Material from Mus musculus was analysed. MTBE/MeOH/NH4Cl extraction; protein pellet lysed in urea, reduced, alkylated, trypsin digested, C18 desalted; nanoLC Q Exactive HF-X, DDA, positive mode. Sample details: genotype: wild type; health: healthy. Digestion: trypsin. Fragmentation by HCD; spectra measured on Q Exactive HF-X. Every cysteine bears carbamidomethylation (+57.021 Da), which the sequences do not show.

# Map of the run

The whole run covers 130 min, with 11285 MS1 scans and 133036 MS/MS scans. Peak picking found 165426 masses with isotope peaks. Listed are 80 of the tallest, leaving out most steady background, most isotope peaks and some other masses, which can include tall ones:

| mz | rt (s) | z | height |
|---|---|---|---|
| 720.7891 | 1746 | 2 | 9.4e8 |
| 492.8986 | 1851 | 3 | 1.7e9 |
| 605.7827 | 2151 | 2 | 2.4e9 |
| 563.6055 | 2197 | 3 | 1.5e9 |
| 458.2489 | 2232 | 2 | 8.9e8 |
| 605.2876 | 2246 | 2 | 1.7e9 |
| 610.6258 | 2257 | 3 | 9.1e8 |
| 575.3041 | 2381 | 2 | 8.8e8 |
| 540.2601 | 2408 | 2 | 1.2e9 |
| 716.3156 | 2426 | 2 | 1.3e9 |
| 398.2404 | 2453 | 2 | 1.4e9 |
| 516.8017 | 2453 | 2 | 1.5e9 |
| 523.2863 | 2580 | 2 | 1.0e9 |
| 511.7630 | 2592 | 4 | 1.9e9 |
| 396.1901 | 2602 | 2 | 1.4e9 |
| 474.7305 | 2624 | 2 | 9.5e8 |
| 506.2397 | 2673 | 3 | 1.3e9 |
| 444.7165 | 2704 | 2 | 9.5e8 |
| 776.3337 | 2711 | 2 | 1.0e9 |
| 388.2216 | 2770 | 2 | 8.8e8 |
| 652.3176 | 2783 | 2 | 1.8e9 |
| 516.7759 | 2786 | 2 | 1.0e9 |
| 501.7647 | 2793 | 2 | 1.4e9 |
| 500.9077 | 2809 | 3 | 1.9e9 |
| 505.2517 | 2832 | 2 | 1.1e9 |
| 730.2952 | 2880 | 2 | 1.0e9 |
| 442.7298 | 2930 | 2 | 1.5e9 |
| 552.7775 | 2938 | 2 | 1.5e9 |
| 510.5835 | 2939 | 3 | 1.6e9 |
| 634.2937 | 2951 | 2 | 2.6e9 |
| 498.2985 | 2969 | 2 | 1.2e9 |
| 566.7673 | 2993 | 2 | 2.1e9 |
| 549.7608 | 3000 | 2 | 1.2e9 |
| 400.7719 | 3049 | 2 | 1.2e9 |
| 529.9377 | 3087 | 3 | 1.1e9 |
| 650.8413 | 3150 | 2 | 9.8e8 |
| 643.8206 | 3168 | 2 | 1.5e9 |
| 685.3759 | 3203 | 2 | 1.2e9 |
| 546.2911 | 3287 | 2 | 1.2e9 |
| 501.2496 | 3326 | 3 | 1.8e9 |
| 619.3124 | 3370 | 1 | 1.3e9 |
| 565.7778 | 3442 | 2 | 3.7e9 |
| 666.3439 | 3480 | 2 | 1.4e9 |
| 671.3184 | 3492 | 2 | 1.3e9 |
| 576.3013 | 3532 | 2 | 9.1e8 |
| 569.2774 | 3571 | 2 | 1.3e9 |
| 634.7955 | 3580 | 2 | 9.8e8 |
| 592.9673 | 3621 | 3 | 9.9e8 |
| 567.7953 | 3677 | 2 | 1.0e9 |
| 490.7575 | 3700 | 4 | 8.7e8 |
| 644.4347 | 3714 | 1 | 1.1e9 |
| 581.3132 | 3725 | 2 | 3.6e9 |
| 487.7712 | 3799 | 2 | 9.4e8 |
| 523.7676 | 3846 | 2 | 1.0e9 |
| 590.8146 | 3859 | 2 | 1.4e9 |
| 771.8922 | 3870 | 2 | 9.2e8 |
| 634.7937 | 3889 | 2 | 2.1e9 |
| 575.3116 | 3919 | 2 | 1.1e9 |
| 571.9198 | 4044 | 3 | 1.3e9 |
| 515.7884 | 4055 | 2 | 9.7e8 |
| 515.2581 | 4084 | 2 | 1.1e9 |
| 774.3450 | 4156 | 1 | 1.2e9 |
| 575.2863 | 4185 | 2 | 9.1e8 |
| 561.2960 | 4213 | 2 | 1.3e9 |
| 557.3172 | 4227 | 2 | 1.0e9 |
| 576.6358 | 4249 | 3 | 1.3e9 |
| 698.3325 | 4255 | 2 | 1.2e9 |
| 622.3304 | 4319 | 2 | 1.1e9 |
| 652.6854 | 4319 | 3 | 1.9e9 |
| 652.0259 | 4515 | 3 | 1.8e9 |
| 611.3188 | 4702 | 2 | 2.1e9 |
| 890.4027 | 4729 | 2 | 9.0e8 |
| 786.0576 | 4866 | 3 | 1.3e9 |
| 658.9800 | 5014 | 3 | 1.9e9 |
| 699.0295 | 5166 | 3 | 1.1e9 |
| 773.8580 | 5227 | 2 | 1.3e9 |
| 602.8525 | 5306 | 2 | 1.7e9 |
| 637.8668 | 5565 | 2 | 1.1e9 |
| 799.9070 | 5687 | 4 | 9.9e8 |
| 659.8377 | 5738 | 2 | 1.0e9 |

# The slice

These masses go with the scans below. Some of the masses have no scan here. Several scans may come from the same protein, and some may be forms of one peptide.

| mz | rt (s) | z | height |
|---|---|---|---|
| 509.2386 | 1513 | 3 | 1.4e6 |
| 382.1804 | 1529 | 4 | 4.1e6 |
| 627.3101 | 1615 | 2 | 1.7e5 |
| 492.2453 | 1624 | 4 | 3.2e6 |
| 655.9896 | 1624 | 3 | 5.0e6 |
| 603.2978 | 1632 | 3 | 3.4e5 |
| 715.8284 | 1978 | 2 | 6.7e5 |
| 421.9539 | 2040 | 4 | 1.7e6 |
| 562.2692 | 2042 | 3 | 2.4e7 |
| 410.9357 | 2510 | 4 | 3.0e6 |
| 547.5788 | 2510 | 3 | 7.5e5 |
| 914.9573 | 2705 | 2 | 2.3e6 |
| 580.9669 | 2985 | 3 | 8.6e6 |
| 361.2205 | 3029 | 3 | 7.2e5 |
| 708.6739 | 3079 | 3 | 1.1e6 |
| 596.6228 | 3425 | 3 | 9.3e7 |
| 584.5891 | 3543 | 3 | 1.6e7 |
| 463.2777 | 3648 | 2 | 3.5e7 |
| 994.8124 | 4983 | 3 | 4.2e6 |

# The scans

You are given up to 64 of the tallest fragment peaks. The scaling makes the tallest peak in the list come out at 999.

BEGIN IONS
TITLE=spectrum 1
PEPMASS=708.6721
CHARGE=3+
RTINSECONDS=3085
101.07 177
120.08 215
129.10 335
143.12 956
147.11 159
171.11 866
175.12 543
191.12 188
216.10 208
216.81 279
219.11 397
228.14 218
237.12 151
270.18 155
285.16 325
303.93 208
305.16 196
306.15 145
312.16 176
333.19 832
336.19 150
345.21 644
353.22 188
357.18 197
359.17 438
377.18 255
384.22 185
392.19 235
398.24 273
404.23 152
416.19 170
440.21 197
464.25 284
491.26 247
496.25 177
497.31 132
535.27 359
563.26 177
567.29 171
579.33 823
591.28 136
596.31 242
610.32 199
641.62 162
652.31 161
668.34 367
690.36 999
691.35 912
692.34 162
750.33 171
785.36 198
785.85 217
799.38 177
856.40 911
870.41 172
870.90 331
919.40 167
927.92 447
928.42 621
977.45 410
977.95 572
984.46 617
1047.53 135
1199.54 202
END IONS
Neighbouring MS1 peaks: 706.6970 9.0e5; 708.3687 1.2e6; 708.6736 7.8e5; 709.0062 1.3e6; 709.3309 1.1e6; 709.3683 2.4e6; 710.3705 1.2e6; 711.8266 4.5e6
Peak assignments: 147.11 = y1 | 345.21 = y3 | 591.28 = y5 | 750.33 = y14++ | 785.85 = y15++ | 870.90 = y17++ | 927.92 = y18++ | 977.45 = y19++ | 171.11 = b2 | 270.18 = b3 | 384.22 = b4 | 129.10 = y1-H2O | 919.40 = y18-NH3++ | 143.12 = a2 | 216.10 = int ASG | 285.16 = int NGL | 928.42 = y18++ M+1 | 977.95 = y19++ M+1
Peptide candidates: {"AVVNGLASGN[Deamidated]HGPDKDMDPTK": "likely, 70%", "AVVN[Deamidated]GLASGNHGPDKDMDPTK": "long shot, 10%", "other": "long shot, 20%"}
These differ only in where the modification sits.
Protein: Sorbin and SH3 domain-containing protein 1 (Sorbs1, Q62417), if the peptide is right

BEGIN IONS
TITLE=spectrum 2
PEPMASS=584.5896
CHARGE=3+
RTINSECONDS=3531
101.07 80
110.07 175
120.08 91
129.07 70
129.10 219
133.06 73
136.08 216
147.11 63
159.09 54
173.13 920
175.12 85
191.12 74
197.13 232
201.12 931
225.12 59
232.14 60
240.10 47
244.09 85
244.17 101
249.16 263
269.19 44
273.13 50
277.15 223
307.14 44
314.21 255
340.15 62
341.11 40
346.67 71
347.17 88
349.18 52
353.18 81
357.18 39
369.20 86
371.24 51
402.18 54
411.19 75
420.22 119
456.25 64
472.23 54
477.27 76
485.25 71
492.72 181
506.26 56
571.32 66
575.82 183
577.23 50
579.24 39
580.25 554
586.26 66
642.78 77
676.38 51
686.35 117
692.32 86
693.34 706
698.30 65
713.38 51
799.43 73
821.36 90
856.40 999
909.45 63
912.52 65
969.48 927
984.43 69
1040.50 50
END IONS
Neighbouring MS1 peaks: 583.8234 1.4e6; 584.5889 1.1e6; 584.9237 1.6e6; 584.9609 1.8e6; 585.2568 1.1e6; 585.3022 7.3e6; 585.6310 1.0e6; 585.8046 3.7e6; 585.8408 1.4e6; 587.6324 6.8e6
Peak assignments: 175.12 = y1 | 232.14 = y2 | 369.20 = y3 | 506.26 = y4 | 692.32 = y6 | 346.67 = y6++ | 821.36 = y7 | 411.19 = y7++ | 984.43 = y8 | 492.72 = y8++ | 642.78 = y10++ | 225.12 = b2 | 340.15 = b3 | 402.18 = y7-H2O++ | 698.30 = y11-NH3++ | 197.13 = a2 | 101.07 = immonium Q | 110.07 = immonium H | 136.08 = immonium Y | 159.09 = immonium W
Peptide candidates: {"[Gln->pyro-Glu]-QIDQNWYEGEHHGR": "near certain, 99%"}
Protein: Sorbin and SH3 domain-containing protein 1 (Sorbs1, Q62417)
Another precursor seems to contribute: TVIYICASSR (2+, m/z 585.30): 201.12 = b2 | 314.21 = b3 | 349.18 = y3 | 420.22 = y4 | 477.27 = b4 | 580.25 = y5 | 693.34 = y6 | 856.40 = y7 | 969.48 = y8

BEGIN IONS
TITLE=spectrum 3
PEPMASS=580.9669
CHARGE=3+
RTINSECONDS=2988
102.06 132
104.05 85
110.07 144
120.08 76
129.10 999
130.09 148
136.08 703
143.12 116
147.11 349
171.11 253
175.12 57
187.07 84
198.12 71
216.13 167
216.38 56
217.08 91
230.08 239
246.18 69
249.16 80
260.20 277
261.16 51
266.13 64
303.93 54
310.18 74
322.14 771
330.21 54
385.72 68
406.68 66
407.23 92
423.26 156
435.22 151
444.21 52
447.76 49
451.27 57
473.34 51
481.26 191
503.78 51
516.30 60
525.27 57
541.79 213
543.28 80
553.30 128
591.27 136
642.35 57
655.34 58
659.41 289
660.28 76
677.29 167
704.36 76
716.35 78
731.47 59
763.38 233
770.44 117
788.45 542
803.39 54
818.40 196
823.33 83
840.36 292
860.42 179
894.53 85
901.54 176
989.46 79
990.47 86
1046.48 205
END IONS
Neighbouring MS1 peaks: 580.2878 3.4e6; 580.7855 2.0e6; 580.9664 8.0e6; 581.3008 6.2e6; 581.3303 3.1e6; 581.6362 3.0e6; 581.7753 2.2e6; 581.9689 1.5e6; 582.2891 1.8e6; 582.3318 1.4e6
Peak assignments: 147.11 = y1 | 246.18 = y2 | 473.34 = y4 | 659.41 = y6 | 330.21 = y6++ | 788.45 = y7 | 901.54 = y8 | 451.27 = y8++ | 655.34 = y11++ | 763.38 = y13++ | 216.13 = b2 | 677.29 = b6 | 840.36 = b7 | 129.10 = y1-H2O | 130.09 = y1-NH3 | 770.44 = y7-H2O | 385.72 = y7-H2O++ | 198.12 = b2-H2O | 823.33 = b7-NH3 | 102.06 = immonium E | 104.05 = immonium M | 136.08 = immonium Y
Peptide candidates: {"SKSEMNYIEGEKVVK": "near certain, 99%"}
Protein: Sorbin and SH3 domain-containing protein 1 (Sorbs1, Q62417)
Another precursor seems to contribute: LGEGSYGSVYK (2+, m/z 580.29): 171.11 = b2 | 310.18 = y2 | 444.21 = b5 | 553.30 = y5 | 803.39 = y7 | 860.42 = y8 | 989.46 = y9 | 1046.48 = y10

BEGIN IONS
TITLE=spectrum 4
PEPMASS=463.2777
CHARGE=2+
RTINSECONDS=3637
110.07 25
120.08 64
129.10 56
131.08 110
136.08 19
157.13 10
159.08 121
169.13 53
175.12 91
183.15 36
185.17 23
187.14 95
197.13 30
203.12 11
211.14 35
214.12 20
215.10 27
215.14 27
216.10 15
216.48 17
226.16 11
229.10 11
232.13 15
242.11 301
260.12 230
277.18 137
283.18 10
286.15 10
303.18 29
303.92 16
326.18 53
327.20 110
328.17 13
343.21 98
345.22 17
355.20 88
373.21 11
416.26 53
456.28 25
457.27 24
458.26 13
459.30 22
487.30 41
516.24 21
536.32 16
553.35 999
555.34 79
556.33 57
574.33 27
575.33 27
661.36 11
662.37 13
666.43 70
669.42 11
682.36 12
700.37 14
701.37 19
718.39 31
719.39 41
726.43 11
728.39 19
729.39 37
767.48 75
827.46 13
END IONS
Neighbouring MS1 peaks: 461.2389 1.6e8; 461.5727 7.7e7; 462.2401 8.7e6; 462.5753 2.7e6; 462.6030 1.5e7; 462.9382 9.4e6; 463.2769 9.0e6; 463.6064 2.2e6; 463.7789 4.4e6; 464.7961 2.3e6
Peak assignments: 175.12 = y1 | 343.21 = y3 | 553.35 = y5 | 277.18 = y5++ | 666.43 = y6 | 767.48 = y7 | 159.08 = b2 | 260.12 = b3 | 373.21 = b4 | 326.18 = y3-NH3 | 536.32 = y5-NH3 | 242.11 = b3-H2O | 355.20 = b4-H2O | 131.08 = a2 | 232.13 = a3 | 345.22 = a4 | 183.15 = int LP-CO | 187.14 = int TL-CO | 197.13 = int TL-H2O | 211.14 = int LP | 215.14 = int TL
Peptide candidates: {"SATLPLPAR": "near certain, 99%"}
Protein: Sorbin and SH3 domain-containing protein 1 (Sorbs1, Q62417)
Another precursor seems to contribute: KPMVVLGSSALQR (3+, m/z 462.60): 226.16 = b2 | 303.18 = y2 | 416.26 = y3 | 487.30 = y4 | 574.33 = y5 | 661.36 = y6 | 718.39 = y7

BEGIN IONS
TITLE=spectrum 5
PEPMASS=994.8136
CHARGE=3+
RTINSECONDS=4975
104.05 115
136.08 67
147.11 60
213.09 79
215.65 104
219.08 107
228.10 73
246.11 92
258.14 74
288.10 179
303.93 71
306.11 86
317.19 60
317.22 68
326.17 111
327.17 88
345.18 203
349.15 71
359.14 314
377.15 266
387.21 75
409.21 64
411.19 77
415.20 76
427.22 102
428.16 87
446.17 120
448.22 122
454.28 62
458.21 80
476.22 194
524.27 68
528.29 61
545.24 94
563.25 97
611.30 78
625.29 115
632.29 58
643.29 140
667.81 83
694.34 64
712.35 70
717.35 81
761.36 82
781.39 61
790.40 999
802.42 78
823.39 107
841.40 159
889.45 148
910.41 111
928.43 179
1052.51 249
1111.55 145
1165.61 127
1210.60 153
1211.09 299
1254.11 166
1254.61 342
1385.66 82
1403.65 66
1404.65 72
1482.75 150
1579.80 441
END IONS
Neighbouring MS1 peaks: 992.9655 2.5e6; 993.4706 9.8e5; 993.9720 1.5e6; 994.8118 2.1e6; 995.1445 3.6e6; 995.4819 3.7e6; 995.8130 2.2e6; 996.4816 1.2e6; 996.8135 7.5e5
Peak assignments: 147.11 = y1 | 317.22 = y3 | 454.28 = y4 | 802.42 = y7 | 889.45 = y8 | 1052.51 = y9 | 1165.61 = y10 | 1482.75 = y13 | 1579.80 = y14 | 790.40 = y14++ | 1111.55 = y20++ | 1210.60 = y22++ | 1254.11 = y23++ | 219.08 = b2 | 306.11 = b3 | 377.15 = b4 | 476.22 = b5 | 563.25 = b6 | 761.36 = b8 | 1403.65 = b14 | 781.39 = y14-H2O++ | 288.10 = b3-H2O | 359.14 = b4-H2O | 458.21 = b5-H2O | 545.24 = b6-H2O | 349.15 = a4 | 448.22 = a5 | 213.09 = int PD | 228.10 = int SSA-H2O | 246.11 = int SSA | 258.14 = int SAV | 326.17 = int PDI | 345.18 = int SSAV | 411.19 = int PTPD | 415.20 = int PPGY | 427.22 = int TPDI | 524.27 = int PTPDI | 643.29 = int PDITSE | 104.05 = immonium M | 136.08 = immonium Y | 1211.09 = y22++ M+1 | 1254.61 = y23++ M+1 | 1404.65 = b14 M+1
Peptide candidates: {"MSSAVSPTPDITSEPPGYIYSSNFHAVK": "near certain, 99%"}
Protein: a variant or close relative of Sorbin and SH3 domain-containing protein 1 (Sorbs1, Q62417)

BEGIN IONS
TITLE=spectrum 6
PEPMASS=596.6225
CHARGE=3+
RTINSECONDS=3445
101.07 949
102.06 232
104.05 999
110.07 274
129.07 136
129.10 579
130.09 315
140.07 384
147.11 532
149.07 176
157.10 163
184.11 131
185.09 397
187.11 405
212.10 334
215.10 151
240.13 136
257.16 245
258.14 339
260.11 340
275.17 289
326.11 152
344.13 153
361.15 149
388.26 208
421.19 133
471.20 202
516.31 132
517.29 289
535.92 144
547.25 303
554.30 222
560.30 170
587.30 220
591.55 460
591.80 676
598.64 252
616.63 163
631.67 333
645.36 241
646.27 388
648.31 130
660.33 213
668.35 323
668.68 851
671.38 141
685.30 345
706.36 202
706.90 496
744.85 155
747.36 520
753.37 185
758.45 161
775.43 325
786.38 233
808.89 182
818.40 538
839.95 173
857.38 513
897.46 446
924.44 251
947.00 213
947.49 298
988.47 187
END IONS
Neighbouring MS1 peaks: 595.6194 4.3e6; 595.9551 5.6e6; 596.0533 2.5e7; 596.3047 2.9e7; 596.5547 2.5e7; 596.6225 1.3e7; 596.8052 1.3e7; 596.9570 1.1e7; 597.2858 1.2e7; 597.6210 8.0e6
Peak assignments: 547.25 = y4 | 660.33 = y5 | 747.36 = y6 | 818.40 = y7 | 857.38 = b9 | 102.06 = immonium E
Peptide candidates: {"RESDGTPGGLASLENER": "very likely, 90%"}
Protein: Sorbin and SH3 domain-containing protein 1 (Sorbs1, Q62417)
Another precursor seems to contribute: QTMQVDEHARPQTTLEQLQK (4+, m/z 596.05): 147.11 = y1 | 275.17 = y2 | 361.15 = b3 | 388.26 = y3 | 516.31 = y4 | 645.36 = y5 | 758.45 = y6

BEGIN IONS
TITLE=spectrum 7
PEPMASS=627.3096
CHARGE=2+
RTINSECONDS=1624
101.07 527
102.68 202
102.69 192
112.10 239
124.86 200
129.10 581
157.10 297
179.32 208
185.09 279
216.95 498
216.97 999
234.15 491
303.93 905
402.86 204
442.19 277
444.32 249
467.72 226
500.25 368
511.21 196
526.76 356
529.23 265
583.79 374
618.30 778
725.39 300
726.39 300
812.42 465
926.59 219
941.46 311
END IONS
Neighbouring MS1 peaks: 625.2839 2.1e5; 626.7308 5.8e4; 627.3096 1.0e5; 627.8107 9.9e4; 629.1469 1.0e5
Peak assignments: 234.15 = y2 | 500.25 = y4 | 725.39 = y6 | 812.42 = y7 | 941.46 = y8 | 583.79 = y10++ | 185.09 = b2 | 442.19 = b4 | 529.23 = b5 | 129.10 = y1-H2O | 526.76 = y9-NH3++ | 157.10 = a2 | 618.30 = precursor-H2O++ | 101.07 = immonium Q
Peptide candidates: {"SPQESPKHESK": "near certain, 99%"}
Protein: Sorbin and SH3 domain-containing protein 1 (Sorbs1, Q62417)

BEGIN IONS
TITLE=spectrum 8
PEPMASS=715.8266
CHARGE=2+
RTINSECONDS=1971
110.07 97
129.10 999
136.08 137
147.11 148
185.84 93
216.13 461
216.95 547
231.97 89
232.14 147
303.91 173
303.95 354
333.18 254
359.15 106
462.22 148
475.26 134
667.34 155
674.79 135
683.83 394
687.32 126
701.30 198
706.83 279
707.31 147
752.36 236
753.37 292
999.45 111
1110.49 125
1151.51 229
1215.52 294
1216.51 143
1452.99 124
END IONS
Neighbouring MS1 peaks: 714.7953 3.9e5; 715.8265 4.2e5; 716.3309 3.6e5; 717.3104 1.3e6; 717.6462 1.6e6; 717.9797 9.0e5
Peak assignments: 147.11 = y1 | 333.18 = y3 | 462.22 = y4 | 999.45 = y8 | 1215.52 = y10 | 216.13 = b2 | 129.10 = y1-H2O | 1110.49 = y9-H2O | 683.83 = precursor-CH4SO++ | 707.31 = precursor-NH3++ | 136.08 = immonium Y
Peptide candidates: {"SKSEM[Oxidation]NYIEGEK": "very likely, 90%"}
Protein: Sorbin and SH3 domain-containing protein 1 (Sorbs1, Q62417)

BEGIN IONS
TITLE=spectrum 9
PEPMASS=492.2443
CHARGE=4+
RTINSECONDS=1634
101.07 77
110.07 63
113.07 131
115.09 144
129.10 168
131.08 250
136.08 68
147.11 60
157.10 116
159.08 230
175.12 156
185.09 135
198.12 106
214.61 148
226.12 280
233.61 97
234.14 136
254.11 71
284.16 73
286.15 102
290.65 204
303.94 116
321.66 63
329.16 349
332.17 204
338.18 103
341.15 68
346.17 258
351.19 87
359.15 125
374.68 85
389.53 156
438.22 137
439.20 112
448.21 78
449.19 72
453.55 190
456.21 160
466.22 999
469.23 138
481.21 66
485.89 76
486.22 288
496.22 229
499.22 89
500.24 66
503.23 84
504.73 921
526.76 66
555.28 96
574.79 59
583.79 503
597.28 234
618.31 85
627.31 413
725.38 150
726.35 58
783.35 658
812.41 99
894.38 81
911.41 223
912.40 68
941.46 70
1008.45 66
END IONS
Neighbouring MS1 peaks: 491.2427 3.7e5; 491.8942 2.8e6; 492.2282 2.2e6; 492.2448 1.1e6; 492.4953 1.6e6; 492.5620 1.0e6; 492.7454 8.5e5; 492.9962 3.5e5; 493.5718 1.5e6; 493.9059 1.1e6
Relative to scan 7, this peptide measures about 712.34 Da heavier. The peaks in common include that scan's y2, y4 and y10++.
Peak assignments: 147.11 = y1 | 234.14 = y2 | 500.24 = y4 | 583.79 = y10++ | 389.53 = y10+++ | 627.31 = y11++ | 725.38 = y13++ | 159.08 = b2 | 129.10 = y1-H2O | 526.76 = y9-NH3++ | 574.79 = y10-H2O++ | 618.31 = y11-H2O++ | 499.22 = b6-H2O | 1008.45 = b11-NH3 | 131.08 = a2 | 284.16 = int SPV | 359.15 = int PSSS | 456.21 = int PSSSP | 555.28 = int PSSSPV | 101.07 = immonium Q | 110.07 = immonium H
Peptide candidates: {"GTPSSSPVSPQESPKHESK": "near certain, 99%"}
Protein: Sorbin and SH3 domain-containing protein 1 (Sorbs1, Q62417)
Another precursor seems to contribute: DGRHPQGEQMYR (3+, m/z 491.89): 175.12 = y1 | 329.16 = b3 | 338.18 = y2 | 466.22 = b4 | 469.23 = y3 | 597.28 = y4 | 783.35 = y6 | 911.41 = y7

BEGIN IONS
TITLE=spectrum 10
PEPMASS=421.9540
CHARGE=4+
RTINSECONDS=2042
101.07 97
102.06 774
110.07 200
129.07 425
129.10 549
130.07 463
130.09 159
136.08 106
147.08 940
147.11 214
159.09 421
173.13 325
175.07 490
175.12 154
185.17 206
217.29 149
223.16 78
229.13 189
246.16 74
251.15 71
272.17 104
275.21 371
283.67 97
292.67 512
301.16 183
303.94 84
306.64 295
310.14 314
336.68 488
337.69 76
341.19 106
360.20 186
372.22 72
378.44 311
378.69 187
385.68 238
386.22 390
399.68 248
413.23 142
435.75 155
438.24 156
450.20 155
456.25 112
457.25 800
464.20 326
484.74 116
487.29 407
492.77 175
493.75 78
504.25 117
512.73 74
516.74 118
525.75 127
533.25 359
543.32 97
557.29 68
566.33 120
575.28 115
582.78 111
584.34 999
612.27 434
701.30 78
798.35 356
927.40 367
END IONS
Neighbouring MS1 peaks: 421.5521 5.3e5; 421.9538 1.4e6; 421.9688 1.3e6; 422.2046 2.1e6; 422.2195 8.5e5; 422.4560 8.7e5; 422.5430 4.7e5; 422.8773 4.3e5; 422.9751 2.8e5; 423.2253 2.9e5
Peak assignments: 147.11 = y1 | 275.21 = y2 | 487.29 = y4 | 584.34 = y5 | 292.67 = y5++ | 504.25 = y12+++ | 378.44 = y12++++ | 175.07 = b2 | 129.10 = y1-H2O | 130.09 = y1-NH3 | 566.33 = y5-H2O | 283.67 = y5-H2O++ | 147.08 = a2 | 310.14 = int PPD | 438.24 = int PPDK | 612.27 = int PERND | 102.06 = immonium E | 159.09 = immonium W | 378.69 = y12++++ M+1
Peptide candidates: {"SSPERNDWEPPDKK": "very likely, 90%"}
Protein: a variant or close relative of Sorbin and SH3 domain-containing protein 1 (Sorbs1, Q62417)

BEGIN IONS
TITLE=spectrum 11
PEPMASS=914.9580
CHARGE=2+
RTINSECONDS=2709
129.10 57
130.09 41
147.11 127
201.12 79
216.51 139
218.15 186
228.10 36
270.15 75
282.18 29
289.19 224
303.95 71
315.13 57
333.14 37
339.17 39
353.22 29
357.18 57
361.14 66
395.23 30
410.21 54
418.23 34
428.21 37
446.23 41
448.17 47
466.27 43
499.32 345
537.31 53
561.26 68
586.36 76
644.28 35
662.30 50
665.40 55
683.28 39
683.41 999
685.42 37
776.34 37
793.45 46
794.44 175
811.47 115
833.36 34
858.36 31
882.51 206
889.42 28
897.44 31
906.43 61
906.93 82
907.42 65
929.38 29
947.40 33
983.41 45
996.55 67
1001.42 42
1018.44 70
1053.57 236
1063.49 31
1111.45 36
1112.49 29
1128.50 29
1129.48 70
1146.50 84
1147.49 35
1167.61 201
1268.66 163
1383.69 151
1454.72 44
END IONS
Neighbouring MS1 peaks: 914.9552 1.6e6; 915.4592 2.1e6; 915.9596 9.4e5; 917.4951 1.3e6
Peak assignments: 147.11 = y1 | 218.15 = y2 | 289.19 = y3 | 499.32 = y5 | 586.36 = y6 | 683.41 = y7 | 811.47 = y8 | 882.51 = y9 | 996.55 = y10 | 1053.57 = y11 | 1167.61 = y12 | 1268.66 = y13 | 1383.69 = y14 | 1454.72 = y15 | 201.12 = b2 | 446.23 = b5 | 561.26 = b6 | 662.30 = b7 | 776.34 = b8 | 833.36 = b9 | 947.40 = b10 | 1018.44 = b11 | 1146.50 = b12 | 129.10 = y1-H2O | 130.09 = y1-NH3 | 665.40 = y7-H2O | 793.45 = y8-H2O | 794.44 = y8-NH3 | 270.15 = b3-H2O | 357.18 = b4-H2O | 428.21 = b5-H2O | 1001.42 = b11-NH3 | 1128.50 = b12-H2O | 1129.48 = b12-NH3 | 418.23 = a5 | 282.18 = int PLA | 333.14 = int SSSA | 353.22 = int PLAA | 361.14 = int SSAD | 395.23 = int PSPL | 466.27 = int PSPLA | 537.31 = int PSPLAA
Peptide candidates: {"LSSSADTNGNAQPSPLAAK": "near certain, 99%"}
Protein: Sorbin and SH3 domain-containing protein 1 (Sorbs1, Q62417)

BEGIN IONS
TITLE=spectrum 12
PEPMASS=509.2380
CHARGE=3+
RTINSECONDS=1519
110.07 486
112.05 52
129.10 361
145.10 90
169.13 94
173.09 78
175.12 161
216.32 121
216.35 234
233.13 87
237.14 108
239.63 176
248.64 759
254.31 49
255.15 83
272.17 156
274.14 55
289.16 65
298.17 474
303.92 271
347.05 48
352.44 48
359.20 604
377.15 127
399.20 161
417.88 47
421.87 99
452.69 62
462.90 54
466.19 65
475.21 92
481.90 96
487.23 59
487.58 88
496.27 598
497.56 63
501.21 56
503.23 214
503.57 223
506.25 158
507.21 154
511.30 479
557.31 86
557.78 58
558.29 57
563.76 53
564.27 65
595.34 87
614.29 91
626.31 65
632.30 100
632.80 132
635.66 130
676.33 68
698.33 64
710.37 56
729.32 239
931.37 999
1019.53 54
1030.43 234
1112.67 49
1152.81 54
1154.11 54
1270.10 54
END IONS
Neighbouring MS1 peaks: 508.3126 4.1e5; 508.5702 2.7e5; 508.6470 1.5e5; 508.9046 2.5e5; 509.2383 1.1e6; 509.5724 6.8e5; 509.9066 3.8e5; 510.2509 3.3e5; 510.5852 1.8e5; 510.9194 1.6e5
Peak assignments: 175.12 = y1 | 272.17 = y2 | 359.20 = y3 | 496.27 = y4 | 248.64 = y4++ | 595.34 = y5 | 298.17 = y5++ | 710.37 = y6 | 399.20 = y7++ | 614.29 = b5 | 729.32 = b6 | 931.37 = b8 | 466.19 = b8++ | 1030.43 = b9 | 255.15 = y2-NH3 | 239.63 = y4-H2O++ | 289.16 = y5-H2O++ | 507.21 = b9-NH3++ | 503.23 = precursor-H2O+++ | 237.14 = int VH | 501.21 = int NRDD | 110.07 = immonium H
Peptide candidates: {"LNRDDDSDVHSPR": "near certain, 99%"}
Protein: Sorbin and SH3 domain-containing protein 1 (Sorbs1, Q62417)

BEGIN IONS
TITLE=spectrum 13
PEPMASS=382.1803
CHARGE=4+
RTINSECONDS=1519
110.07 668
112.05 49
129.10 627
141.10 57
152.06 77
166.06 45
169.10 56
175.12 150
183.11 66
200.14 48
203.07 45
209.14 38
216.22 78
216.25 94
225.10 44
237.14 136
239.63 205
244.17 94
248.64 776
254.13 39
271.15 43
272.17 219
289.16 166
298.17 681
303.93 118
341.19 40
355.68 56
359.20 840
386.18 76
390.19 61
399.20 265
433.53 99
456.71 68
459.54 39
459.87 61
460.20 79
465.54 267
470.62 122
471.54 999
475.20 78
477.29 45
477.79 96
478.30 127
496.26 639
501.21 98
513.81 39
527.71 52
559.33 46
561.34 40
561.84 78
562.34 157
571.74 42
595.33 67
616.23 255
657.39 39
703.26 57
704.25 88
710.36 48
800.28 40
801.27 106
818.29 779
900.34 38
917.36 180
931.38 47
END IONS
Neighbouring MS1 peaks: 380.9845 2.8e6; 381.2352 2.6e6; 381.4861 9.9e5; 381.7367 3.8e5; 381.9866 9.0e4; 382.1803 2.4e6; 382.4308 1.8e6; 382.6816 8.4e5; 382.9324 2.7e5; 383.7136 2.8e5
Same neutral mass as scan 12, at another charge and at about the same time. Recurring here: scan 12's y2, y3, y4, y4++, y5, y5++, y6 and y7++.
Peak assignments: 175.12 = y1 | 272.17 = y2 | 359.20 = y3 | 496.26 = y4 | 248.64 = y4++ | 595.33 = y5 | 298.17 = y5++ | 710.36 = y6 | 355.68 = y6++ | 399.20 = y7++ | 456.71 = y8++ | 571.74 = y10++ | 433.53 = y11+++ | 471.54 = y12+++ | 931.38 = b8 | 341.19 = y3-H2O | 239.63 = y4-H2O++ | 289.16 = y5-H2O++ | 390.19 = y7-H2O++ | 200.14 = a2 | 203.07 = int DS | 209.14 = int VH-CO | 225.10 = int HS | 237.14 = int VH | 271.15 = int NR | 386.18 = int NRD | 501.21 = int NRDD | 110.07 = immonium H
Peptide candidates: {"LNRDDDSDVHSPR": "near certain, 99%"}
Protein: Sorbin and SH3 domain-containing protein 1 (Sorbs1, Q62417)

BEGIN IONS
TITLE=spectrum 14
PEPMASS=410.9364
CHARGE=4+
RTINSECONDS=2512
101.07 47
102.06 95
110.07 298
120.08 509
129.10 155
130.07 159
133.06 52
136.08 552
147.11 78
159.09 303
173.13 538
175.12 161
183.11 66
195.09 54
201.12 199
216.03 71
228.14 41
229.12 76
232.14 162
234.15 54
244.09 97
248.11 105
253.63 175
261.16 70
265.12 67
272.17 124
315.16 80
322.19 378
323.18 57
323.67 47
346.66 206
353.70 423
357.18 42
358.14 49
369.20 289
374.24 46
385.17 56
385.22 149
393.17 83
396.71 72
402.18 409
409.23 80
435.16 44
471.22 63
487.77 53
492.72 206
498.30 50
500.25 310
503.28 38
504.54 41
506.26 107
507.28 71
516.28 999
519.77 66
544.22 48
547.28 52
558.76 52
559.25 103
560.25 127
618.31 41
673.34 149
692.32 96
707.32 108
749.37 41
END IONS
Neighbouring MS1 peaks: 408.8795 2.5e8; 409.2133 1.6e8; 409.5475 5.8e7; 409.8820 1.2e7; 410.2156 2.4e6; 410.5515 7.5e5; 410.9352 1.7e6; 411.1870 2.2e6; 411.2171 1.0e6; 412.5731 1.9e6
Against scan 2, the neutral mass is about 111.03 Da lighter. Recurring here: scan 2's y1, y2, y3, y4, y6, y6++ and y8++. Shifted by that mass: that scan's b3 to 229.12 (b2 here).
Peak assignments: 175.12 = y1 | 232.14 = y2 | 369.20 = y3 | 506.26 = y4 | 253.63 = y4++ | 692.32 = y6 | 346.66 = y6++ | 492.72 = y8++ | 229.12 = b2 | 357.18 = b3 | 471.22 = b4 | 402.18 = y7-H2O++ | 201.12 = a2 | 358.14 = int DQN | 101.07 = immonium Q | 102.06 = immonium E | 110.07 = immonium H | 136.08 = immonium Y | 159.09 = immonium W
Peptide candidates: {"IDQNWYEGEHHGR": "near certain, 99%"}
Protein: Sorbin and SH3 domain-containing protein 1 (Sorbs1, Q62417) (or a close relative)

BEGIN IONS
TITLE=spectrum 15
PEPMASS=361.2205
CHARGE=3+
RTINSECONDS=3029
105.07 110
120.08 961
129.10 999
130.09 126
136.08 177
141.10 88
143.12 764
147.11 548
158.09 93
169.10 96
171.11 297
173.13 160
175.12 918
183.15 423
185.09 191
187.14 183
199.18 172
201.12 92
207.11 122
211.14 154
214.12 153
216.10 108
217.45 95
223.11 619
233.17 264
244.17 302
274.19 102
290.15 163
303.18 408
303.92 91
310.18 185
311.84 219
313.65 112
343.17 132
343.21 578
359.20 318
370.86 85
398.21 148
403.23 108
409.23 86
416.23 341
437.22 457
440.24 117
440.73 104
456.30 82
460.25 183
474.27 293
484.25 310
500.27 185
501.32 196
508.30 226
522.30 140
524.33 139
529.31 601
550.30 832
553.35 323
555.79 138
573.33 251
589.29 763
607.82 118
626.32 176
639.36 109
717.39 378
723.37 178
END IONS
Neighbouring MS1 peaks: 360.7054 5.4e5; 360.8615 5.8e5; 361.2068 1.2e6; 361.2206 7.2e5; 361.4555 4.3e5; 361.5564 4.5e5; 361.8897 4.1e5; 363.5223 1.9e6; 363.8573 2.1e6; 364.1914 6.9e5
Against scan 4, the neutral mass is about 156.10 Da heavier. Recurring here: that scan's y1, y3 and y5. Shifted by that mass: that scan's b3 to 416.23 (b4 here), b4 to 529.31 (b5 here).
Peak assignments: 175.12 = y1 | 343.21 = y3 | 456.30 = y4 | 553.35 = y5 | 158.09 = b3++ | 416.23 = b4 | 529.31 = b5 | 398.21 = b4-H2O | 501.32 = a5
Peptide candidates: {"RSATLPLPAR": "near certain, 99%"}
Protein: Sorbin and SH3 domain-containing protein 1 (Sorbs1, Q62417)
Another precursor seems to contribute: ISYKDALDR (3+, m/z 360.86): 201.12 = b2 | 290.15 = y2 | 403.23 = y3 | 474.27 = y4 | 589.29 = y5 | 717.39 = y6

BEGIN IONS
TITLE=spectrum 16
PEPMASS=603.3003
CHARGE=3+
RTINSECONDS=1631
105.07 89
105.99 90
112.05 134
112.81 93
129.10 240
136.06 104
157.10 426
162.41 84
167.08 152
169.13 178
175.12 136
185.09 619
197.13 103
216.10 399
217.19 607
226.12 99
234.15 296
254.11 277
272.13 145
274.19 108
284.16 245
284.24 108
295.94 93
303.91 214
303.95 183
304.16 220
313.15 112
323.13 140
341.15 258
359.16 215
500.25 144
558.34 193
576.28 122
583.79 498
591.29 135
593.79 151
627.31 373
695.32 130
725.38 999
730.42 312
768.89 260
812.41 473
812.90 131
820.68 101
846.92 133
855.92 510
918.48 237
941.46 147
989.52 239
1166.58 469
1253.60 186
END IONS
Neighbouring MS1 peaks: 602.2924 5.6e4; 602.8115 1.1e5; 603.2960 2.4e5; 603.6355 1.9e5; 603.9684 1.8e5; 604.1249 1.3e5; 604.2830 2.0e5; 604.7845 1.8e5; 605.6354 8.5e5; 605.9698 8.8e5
Against scan 9, the neutral mass is about 158.07 Da lighter. Shared peaks include that scan's y2, y4, y10++, y11++ and y13++.
Peak assignments: 234.15 = y2 | 500.25 = y4 | 812.41 = y7 | 941.46 = y8 | 1166.58 = y10 | 583.79 = y10++ | 1253.60 = y11 | 627.31 = y11++ | 725.38 = y13++ | 768.89 = y14++ | 855.92 = y16++ | 185.09 = b2 | 272.13 = b3 | 359.16 = b4 | 129.10 = y1-H2O | 846.92 = y16-H2O++ | 167.08 = b2-H2O | 254.11 = b3-H2O | 341.15 = b4-H2O | 157.10 = a2 | 169.13 = int PV-CO | 197.13 = int PV | 226.12 = int PQ | 284.16 = int SPV | 313.15 = int SPQ
Peptide candidates: {"PSSSPVSPQESPKHESK": "near certain, 99%"}
Protein: Sorbin and SH3 domain-containing protein 1 (Sorbs1, Q62417)

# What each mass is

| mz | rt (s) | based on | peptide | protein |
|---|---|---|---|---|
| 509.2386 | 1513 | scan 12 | LNRDDDSDVHSPR | Sorbs1 |
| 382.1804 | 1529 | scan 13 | LNRDDDSDVHSPR | Sorbs1 |
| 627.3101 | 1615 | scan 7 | SPQESPKHESK | Sorbs1 |
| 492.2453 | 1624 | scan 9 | GTPSSSPVSPQESPKHESK | Sorbs1 |
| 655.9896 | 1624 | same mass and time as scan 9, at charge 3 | GTPSSSPVSPQESPKHESK | Sorbs1 |
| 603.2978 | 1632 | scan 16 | PSSSPVSPQESPKHESK | Sorbs1 |
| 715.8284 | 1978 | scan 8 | SKSEM[Oxidation]NYIEGEK | Sorbs1 |
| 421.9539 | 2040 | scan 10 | SSPERNDWEPPDKK | a variant or close relative of Sorbs1 |
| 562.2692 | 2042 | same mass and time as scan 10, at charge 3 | SSPERNDWEPPDKK | a variant or close relative of Sorbs1 |
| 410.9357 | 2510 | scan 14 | IDQNWYEGEHHGR | Sorbs1 (or a close relative) |
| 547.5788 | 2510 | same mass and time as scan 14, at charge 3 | IDQNWYEGEHHGR | Sorbs1 (or a close relative) |
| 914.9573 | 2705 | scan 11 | LSSSADTNGNAQPSPLAAK | Sorbs1 |
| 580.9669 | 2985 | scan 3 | SKSEMNYIEGEKVVK | Sorbs1 |
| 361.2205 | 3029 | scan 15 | RSATLPLPAR | Sorbs1 |
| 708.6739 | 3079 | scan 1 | AVVNGLASGN[Deamidated]HGPDKDMDPTK (uncertain) | Sorbs1, if the peptide is right |
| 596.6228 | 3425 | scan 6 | RESDGTPGGLASLENER | Sorbs1 |
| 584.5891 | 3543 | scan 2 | [Gln->pyro-Glu]-QIDQNWYEGEHHGR | Sorbs1 |
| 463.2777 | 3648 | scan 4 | SATLPLPAR | Sorbs1 |
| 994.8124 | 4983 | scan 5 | MSSAVSPTPDITSEPPGYIYSSNFHAVK | a variant or close relative of Sorbs1 |

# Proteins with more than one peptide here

- Scans 2, 3, 4, 5, 6, 7, 8, 9, 10, 11, 12, 13, 14, 15 and 16: 14 peptides of Sorbin and SH3 domain-containing protein 1 (Sorbs1, Q62417) or of its close relatives. Scan 1 may belong here too.